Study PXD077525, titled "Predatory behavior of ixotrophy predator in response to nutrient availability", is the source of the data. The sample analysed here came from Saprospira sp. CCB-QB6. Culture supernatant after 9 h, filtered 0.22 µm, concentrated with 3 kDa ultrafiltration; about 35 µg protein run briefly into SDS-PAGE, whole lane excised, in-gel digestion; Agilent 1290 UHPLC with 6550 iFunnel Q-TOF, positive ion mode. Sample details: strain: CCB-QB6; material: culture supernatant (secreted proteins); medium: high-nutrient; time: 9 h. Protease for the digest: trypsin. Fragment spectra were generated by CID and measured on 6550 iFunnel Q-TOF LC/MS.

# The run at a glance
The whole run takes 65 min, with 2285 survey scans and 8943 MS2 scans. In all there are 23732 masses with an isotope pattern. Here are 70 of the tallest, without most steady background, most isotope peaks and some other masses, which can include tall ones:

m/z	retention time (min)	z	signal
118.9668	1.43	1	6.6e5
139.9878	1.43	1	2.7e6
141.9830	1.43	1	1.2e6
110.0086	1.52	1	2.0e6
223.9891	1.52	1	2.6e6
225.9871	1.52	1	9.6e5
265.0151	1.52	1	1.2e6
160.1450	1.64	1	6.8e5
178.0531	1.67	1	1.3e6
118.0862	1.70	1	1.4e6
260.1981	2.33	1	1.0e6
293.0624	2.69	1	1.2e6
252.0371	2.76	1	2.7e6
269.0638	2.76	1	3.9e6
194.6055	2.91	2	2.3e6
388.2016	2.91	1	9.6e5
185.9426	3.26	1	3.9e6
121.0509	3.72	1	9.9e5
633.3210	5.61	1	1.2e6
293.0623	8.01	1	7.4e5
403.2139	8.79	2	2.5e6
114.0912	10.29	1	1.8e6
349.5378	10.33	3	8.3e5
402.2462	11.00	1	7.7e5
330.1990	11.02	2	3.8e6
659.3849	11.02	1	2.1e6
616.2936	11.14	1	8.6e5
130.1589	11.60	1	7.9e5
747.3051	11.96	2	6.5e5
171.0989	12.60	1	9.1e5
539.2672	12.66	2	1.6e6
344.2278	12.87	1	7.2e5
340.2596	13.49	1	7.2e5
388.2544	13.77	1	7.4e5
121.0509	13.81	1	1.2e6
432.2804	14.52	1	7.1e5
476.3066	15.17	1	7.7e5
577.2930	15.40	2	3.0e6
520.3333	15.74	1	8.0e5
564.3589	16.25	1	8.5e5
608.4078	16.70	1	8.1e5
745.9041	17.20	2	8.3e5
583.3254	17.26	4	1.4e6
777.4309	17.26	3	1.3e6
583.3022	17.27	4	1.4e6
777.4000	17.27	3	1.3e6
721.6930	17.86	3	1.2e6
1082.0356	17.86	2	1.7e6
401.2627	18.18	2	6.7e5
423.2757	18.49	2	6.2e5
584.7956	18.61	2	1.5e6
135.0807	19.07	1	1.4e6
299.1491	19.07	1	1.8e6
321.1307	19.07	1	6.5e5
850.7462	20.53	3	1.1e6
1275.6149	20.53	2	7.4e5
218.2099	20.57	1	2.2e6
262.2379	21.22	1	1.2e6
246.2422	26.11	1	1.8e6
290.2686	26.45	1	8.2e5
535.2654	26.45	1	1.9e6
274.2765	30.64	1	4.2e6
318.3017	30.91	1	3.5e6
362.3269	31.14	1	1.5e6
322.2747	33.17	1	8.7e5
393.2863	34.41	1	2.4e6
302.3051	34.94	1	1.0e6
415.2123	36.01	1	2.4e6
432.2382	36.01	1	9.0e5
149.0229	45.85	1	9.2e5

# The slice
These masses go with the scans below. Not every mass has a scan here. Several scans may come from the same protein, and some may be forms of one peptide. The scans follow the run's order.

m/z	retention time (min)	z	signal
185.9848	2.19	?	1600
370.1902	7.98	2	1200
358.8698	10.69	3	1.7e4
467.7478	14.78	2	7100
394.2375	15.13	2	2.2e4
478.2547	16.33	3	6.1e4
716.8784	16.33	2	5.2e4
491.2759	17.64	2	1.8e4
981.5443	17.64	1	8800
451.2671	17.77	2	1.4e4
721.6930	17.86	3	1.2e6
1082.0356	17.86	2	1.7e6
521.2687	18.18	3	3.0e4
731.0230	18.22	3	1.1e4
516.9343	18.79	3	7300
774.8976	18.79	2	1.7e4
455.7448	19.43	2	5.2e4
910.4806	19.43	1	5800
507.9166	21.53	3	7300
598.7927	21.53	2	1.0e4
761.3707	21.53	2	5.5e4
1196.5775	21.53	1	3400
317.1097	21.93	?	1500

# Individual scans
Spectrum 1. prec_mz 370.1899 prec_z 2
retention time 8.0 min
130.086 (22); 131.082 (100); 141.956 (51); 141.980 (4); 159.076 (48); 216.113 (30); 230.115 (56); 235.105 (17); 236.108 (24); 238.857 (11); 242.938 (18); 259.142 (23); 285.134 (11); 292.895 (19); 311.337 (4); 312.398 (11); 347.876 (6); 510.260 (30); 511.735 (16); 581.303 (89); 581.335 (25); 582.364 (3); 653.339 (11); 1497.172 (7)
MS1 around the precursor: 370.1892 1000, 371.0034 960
Hits:
- SAAYATR: moderate, 65%
- something unlisted: very low, 35%
Interpreted peaks: a2 at 131.082, b2 at 159.076, b3 at 230.115, y2-NH3 at 259.142, y4 at 510.260, y5 at 581.303

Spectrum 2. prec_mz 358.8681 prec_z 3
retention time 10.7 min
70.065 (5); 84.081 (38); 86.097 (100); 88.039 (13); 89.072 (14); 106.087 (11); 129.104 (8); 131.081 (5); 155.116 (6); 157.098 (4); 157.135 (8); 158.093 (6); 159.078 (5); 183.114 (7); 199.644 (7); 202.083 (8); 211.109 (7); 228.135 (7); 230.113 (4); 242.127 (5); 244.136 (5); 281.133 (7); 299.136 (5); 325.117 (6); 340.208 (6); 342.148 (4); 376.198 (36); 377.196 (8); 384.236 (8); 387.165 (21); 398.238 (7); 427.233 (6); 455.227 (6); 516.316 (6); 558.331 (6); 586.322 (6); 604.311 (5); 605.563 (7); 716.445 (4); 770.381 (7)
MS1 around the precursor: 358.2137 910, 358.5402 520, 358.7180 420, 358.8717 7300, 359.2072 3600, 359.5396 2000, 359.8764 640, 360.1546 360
Hits: no peptide assigned

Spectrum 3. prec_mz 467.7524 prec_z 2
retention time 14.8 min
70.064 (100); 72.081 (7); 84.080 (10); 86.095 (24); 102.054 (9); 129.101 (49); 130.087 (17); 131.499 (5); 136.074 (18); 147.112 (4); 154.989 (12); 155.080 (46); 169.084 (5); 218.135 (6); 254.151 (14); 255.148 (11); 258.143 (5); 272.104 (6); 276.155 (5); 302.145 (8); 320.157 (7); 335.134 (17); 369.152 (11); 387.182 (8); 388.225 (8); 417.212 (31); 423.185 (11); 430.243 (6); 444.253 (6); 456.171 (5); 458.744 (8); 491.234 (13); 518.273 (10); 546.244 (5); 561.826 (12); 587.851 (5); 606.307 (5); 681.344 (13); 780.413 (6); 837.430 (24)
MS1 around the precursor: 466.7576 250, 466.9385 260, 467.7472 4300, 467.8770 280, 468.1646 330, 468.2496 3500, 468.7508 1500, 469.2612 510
Hits:
- PGVYIEEK: high, 90%
Interpreted peaks: P immonium at 70.064, V immonium at 72.081, K-NH3 immonium at 84.080, L/I immonium at 86.095, E immonium at 102.054, y1-H2O at 129.101, y1-NH3 at 130.087, Y immonium at 136.074, y1 at 147.112, b2 at 155.080, b3 at 254.151, y2-H2O at 258.143, y2 at 276.155, internal-GVY at 320.157, y3-H2O at 387.182, b4 at 417.212, prec-H2O++ at 458.744, y4 at 518.273, y5 at 681.344, y6 at 780.413, y7 at 837.430

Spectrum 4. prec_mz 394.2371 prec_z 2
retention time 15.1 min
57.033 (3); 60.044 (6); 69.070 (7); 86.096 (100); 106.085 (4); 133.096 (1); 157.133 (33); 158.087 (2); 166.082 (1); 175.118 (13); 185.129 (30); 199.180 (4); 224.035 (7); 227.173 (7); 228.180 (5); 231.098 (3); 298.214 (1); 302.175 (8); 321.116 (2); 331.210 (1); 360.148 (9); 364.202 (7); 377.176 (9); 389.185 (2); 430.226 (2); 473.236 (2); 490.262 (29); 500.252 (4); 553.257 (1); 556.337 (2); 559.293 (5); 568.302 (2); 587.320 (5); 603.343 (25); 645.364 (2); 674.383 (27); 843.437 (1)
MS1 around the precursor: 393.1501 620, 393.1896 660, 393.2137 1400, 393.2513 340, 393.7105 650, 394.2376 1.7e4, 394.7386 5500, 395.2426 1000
Hits:
- IALDISR: very low, 35%
- LALDLSR: very low, 35%
- something unlisted: very low, 30%
The I/L forms fit the peaks equally well.
Interpreted peaks (first sequence): S immonium at 60.044, L/I immonium at 86.096, a2 at 157.133, y1 at 175.118, b2 at 185.129, b3 at 298.214, y5++ at 302.175, y4-NH3 at 473.236, y4 at 490.262, y5 at 603.343, y6 at 674.383

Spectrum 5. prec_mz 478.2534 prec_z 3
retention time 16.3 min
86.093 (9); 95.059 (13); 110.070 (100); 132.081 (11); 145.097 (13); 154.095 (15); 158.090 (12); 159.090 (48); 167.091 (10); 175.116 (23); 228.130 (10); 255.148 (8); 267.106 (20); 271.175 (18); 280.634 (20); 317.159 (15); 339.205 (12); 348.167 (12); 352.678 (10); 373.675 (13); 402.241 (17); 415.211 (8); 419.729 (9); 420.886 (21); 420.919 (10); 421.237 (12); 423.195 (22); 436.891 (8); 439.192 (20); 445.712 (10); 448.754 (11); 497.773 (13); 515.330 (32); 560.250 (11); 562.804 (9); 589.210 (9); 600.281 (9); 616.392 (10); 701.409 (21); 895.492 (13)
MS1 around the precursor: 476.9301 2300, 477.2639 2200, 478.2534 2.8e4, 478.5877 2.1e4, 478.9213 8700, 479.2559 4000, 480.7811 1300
Hits:
- ATHEVGHWLNLR: very high, 99%
Interpreted peaks: H immonium at 110.070, a2 at 145.097, y1-NH3 at 158.090, W immonium at 159.090, y1 at 175.116, internal-HE at 267.106, y2-NH3 at 271.175, y3 at 402.241, y10+++ at 420.886, internal-HEVG at 423.195, b4 at 439.192, y8++ at 497.773, y4 at 515.330, y5 at 701.409, y7 at 895.492

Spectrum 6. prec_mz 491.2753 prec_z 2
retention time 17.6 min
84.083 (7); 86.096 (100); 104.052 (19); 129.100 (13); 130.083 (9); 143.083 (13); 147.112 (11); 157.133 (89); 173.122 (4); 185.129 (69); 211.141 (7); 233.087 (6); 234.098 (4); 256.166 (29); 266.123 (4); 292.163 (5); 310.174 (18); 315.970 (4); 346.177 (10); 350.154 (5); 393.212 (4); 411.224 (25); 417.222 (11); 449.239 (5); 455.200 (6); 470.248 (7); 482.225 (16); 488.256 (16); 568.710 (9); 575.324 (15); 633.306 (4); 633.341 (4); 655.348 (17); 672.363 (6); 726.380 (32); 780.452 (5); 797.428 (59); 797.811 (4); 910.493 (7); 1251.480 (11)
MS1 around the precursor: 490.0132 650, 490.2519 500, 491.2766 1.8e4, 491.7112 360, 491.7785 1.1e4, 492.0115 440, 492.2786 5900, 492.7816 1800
Hits:
- ALAALMTYK: very high, 99%
Interpreted peaks: L/I immonium at 86.096, M immonium at 104.052, y1-H2O at 129.100, internal-AA at 143.083, y1 at 147.112, a2 at 157.133, b2 at 185.129, b3 at 256.166, y2-H2O at 292.163, y2 at 310.174, internal-LMT at 346.177, y3-H2O at 393.212, y3 at 411.224, y5 at 655.348, b7 at 672.363, y6 at 726.380, y7 at 797.428, y8 at 910.493

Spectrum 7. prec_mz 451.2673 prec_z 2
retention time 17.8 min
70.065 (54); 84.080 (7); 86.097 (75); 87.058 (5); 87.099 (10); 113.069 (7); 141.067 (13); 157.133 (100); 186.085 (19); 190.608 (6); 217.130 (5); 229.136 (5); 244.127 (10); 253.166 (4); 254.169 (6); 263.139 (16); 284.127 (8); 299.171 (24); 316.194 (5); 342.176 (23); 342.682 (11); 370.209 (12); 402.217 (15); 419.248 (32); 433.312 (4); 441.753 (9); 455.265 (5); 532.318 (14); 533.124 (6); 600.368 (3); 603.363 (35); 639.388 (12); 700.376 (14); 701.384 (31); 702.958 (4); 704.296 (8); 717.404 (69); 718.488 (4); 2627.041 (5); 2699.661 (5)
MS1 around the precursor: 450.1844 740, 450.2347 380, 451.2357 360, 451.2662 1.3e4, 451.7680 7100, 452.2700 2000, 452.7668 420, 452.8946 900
Hits:
- AINAIRPF: very high, 99%
Interpreted peaks: P immonium at 70.065, L/I immonium at 86.097, L/I immonium M+1 at 87.099, a2 at 157.133, y2 at 263.139, b3 at 299.171, b4 at 370.209, y3-NH3 at 402.217, y3 at 419.248, y4 at 532.318, y5 at 603.363, b6 at 639.388, y6-NH3 at 700.376, y6 at 717.404

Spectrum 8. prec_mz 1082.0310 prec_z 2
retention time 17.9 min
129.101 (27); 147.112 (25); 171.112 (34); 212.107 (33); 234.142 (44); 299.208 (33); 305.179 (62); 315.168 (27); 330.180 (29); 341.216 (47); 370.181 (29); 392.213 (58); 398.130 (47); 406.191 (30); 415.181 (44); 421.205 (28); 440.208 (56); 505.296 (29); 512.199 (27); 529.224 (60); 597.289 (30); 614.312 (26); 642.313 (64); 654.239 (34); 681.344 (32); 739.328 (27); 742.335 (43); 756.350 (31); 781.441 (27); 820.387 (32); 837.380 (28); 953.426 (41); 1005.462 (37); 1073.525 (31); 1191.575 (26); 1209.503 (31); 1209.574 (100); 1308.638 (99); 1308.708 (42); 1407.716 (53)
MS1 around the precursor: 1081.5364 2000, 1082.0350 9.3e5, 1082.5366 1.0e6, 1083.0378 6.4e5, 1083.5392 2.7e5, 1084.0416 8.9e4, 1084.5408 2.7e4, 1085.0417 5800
Hits:
- LGEDNINVVEGNEQFISASK: very high, 99%
Interpreted peaks: y1-H2O at 129.101, y1 at 147.112, b2 at 171.112, y2 at 234.142, y3 at 305.179, y4 at 392.213, b4 at 415.181, y5 at 505.296, b5-NH3 at 512.199, b5 at 529.224, a6 at 614.312, b6 at 642.313, b7-NH3 at 739.328, b7 at 756.350, prec-NH3++ at 1073.525, y11-H2O at 1191.575, y11 at 1209.574, y12 at 1308.638, y13 at 1407.716

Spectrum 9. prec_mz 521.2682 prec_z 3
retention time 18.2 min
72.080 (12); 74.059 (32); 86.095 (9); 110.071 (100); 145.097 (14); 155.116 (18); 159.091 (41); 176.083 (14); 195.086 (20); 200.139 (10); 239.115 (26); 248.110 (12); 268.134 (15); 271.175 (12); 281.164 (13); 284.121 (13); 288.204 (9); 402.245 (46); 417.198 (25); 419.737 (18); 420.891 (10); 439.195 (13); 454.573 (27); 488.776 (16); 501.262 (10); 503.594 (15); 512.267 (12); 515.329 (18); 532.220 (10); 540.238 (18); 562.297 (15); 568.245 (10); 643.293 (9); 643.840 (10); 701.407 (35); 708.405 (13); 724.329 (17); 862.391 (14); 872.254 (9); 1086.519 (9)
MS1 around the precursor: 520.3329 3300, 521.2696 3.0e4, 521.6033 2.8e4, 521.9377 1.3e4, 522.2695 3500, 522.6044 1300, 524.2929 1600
Hits:
- (fo)-TATHEVGHWLNLR: low, 45%
- TAT(fo)HEVGHWLNLR: very low, 20%
- T(fo)ATHEVGHWLNLR: very low, 20%
The site of the modification is ambiguous.
Interpreted peaks (first sequence): V immonium at 72.080, T immonium at 74.059, L/I immonium at 86.095, H immonium at 110.071, W immonium at 159.091, internal-GH at 195.086, internal-TH at 239.115, y2-NH3 at 271.175, b3-H2O at 284.121, y2 at 288.204, y3 at 402.245, y6++ at 419.737, y10+++ at 420.891, b4 at 439.195, y11+++ at 454.573, y4 at 515.329, a5 at 540.238, y9++ at 562.297, b5 at 568.245, y5 at 701.407, b7 at 724.329

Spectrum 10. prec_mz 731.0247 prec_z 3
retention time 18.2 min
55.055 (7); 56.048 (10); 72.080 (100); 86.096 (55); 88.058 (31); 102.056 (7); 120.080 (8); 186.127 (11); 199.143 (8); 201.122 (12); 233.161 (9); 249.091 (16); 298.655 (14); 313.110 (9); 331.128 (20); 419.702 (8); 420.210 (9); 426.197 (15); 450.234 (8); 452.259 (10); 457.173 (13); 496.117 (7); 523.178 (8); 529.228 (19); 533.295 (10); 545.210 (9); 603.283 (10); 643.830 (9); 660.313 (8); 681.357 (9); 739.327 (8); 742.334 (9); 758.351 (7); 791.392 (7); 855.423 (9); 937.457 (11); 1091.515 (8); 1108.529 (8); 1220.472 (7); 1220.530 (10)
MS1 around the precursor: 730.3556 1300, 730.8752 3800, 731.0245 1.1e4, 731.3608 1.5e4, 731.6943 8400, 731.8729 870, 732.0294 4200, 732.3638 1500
Hits:
- LGEDNINVVEGNEQFISAS(fo)K: very low, 20%
- LGEDNINVVEGNEQFIS(fo)ASK: very low, 20%
- something unlisted: low, 60%
The site of the modification is ambiguous.
Interpreted peaks (first sequence): V immonium at 72.080, L/I immonium at 86.096, E immonium at 102.056, F immonium at 120.080, internal-VV at 199.143, internal-IS at 201.122, y4 at 420.210, b5 at 529.228, y5 at 533.295, y12-NH3++ at 660.313, b7-NH3 at 739.327, y7-NH3 at 791.392, b8 at 855.423, y8 at 937.457, y10 at 1108.529

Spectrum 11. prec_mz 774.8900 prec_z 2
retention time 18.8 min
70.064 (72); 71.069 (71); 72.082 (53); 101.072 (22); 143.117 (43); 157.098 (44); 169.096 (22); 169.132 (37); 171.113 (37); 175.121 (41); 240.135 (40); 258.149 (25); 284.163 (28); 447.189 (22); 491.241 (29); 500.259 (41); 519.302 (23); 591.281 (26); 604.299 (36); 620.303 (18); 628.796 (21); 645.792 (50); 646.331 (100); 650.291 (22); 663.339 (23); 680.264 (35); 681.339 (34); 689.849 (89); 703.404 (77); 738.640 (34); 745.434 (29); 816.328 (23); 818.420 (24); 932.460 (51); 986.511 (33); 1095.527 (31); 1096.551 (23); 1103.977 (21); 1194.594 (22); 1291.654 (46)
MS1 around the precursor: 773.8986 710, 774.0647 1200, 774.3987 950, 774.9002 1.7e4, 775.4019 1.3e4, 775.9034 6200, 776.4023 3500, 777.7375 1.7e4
Hits:
- AVSPVYNDVLGQMR: high, 90%
Interpreted peaks: P immonium at 70.064, V immonium at 72.082, Q immonium at 101.072, a2 at 143.117, b2 at 171.113, y1 at 175.121, b3-H2O at 240.135, b3 at 258.149, internal-VSP at 284.163, y4 at 491.241, y11++ at 646.331, y12-NH3++ at 681.339, y12++ at 689.849, y6 at 703.404, y7 at 818.420, y8 at 932.460, y9 at 1095.527, y10 at 1194.594, y11 at 1291.654

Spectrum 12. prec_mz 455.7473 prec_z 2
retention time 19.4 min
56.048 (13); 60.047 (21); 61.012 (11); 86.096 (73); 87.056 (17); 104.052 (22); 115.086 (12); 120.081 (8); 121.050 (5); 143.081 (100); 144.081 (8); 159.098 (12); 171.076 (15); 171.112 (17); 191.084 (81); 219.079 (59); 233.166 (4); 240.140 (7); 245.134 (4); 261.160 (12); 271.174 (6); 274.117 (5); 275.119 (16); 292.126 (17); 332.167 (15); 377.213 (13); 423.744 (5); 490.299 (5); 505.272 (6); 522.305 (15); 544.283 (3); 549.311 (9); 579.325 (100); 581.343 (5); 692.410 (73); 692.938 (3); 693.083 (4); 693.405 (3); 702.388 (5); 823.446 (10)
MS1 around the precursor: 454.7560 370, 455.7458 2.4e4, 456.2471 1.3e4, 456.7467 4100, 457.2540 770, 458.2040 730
Hits:
- SMIGSFLR: high, 85%
- something unlisted: very low, 15%
Interpreted peaks: L/I immonium at 86.096, M immonium at 104.052, F immonium at 120.081, internal-IG at 171.112, a2 at 191.084, b2 at 219.079, internal-FL-CO at 233.166, internal-MI at 245.134, internal-FL at 261.160, y2-NH3 at 271.174, b3 at 332.167, y4-NH3 at 505.272, y4 at 522.305, y5 at 579.325, y6 at 692.410, y7 at 823.446

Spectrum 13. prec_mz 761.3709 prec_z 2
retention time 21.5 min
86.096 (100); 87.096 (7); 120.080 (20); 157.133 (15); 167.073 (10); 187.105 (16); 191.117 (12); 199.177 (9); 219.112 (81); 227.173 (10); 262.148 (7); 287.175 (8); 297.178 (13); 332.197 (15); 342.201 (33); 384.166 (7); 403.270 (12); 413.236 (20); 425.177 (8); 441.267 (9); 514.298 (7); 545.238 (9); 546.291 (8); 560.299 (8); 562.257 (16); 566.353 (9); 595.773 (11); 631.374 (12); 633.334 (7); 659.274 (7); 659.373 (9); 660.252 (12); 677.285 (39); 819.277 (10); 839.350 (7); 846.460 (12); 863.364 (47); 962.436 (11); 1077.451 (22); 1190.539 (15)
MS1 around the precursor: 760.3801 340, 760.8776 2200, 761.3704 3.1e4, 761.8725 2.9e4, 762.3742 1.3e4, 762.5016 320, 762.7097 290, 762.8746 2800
Hits:
- FAILDVWN(deam)GNESR: very high, 99%
Interpreted peaks: L/I immonium at 86.096, F immonium at 120.080, a2 at 191.117, b2 at 219.112, internal-IL at 227.173, y2 at 262.148, b3 at 332.197, internal-ILD at 342.201, internal-AILD at 413.236, internal-ILDV at 441.267, y5-NH3 at 545.238, b5 at 560.299, y5 at 562.257, y10++ at 595.773, y6-H2O at 659.274, b6 at 659.373, y6-NH3 at 660.252, y6 at 677.285, y7 at 863.364, y8 at 962.436, y9 at 1077.451, y10 at 1190.539

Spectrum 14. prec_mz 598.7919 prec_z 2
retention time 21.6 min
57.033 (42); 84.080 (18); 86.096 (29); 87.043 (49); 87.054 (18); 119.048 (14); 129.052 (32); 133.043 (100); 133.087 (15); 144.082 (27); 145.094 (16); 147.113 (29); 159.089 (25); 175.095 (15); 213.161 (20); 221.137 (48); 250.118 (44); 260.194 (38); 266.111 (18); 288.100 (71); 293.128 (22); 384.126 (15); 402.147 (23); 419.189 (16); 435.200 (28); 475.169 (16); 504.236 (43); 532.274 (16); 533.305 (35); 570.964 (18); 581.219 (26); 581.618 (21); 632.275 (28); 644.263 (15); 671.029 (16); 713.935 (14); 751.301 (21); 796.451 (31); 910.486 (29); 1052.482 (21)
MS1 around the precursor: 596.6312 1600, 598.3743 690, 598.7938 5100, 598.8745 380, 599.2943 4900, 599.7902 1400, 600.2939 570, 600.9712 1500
Hits:
- (fo)-VC(cam)NYVSWIK: high, 90%
Interpreted peaks: K-NH3 immonium at 84.080, L/I immonium at 86.096, N immonium at 87.054, C(cam) immonium at 133.043, y1 at 147.113, W immonium at 159.089, y2 at 260.194, b2 at 288.100, b3-H2O at 384.126, b3 at 402.147, y4 at 533.305, b6 at 751.301, y8-NH3 at 1052.482

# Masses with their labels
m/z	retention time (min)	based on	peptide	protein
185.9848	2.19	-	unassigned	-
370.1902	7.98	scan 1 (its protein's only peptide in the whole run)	SAAYATR (uncertain)	metK, if the peptide is right (rests on one peptide)
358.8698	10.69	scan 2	unassigned	-
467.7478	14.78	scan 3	PGVYIEEK	Cytoplasmic fibril protein (H6L5D8)
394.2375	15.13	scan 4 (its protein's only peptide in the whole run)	IALDISR (only a guess)	Mg-chelatase subunit ChlD (J0XUC5), if the peptide is right (rests on one peptide)
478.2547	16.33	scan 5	ATHEVGHWLNLR	MAM domain-containing protein (H6L1Y3)
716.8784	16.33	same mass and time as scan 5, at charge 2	ATHEVGHWLNLR	MAM domain-containing protein (H6L1Y3)
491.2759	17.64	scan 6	ALAALMTYK	Glutamate dehydrogenase (H6LAQ8)
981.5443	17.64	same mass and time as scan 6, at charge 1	ALAALMTYK	Glutamate dehydrogenase (H6LAQ8)
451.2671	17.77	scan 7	AINAIRPF	Cytoplasmic fibril protein (H6L5D8)
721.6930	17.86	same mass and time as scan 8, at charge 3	LGEDNINVVEGNEQFISASK	PRSS1 of Bos taurus, a contaminant
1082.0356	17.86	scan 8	LGEDNINVVEGNEQFISASK	PRSS1 of Bos taurus, a contaminant
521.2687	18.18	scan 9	(fo)-TATHEVGHWLNLR (site uncertain)	MAM domain-containing protein (H6L1Y3)
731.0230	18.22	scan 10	LGEDNINVVEGNEQFISAS(fo)K (only a guess)	PRSS1 of Bos taurus, a contaminant, if the peptide is right
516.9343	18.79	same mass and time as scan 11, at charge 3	AVSPVYNDVLGQMR	Cytoplasmic fibril protein (H6L5D8)
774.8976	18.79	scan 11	AVSPVYNDVLGQMR	Cytoplasmic fibril protein (H6L5D8)
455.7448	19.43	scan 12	SMIGSFLR	Cytoplasmic fibril protein (H6L5D8)
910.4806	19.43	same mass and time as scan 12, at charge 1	SMIGSFLR	Cytoplasmic fibril protein (H6L5D8)
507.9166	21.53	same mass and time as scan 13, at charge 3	FAILDVWN(deam)GNESR	Cytoplasmic fibril protein (H6L5D8)
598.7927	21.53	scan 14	(fo)-VC(cam)NYVSWIK	PRSS1 of Bos taurus, a contaminant
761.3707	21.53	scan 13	FAILDVWN(deam)GNESR	Cytoplasmic fibril protein (H6L5D8)
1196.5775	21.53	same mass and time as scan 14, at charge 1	(fo)-VC(cam)NYVSWIK	PRSS1 of Bos taurus, a contaminant
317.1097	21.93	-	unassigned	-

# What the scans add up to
- Scans 3, 7, 11, 12 and 13: 5 peptides of Cytoplasmic fibril protein (SGRA_1317, H6L5D8, Saprospira grandis). These scans cover residues 8-15, 176-188, 287-300, 360-367 and 425-432 of its 497 residues.
- Scans 5 and 9: 2 peptides of MAM domain-containing protein (SGRA_0782, H6L1Y3, Saprospira grandis). These scans cover residues 229-241 of its 876 residues.
- Scans 8 and 14: 2 peptides of Serine protease 1 (PRSS1, P00760, Bos taurus), a common contaminant. These scans cover residues 73-92 and 232-240 of its 246 residues. Scan 10 may belong here too.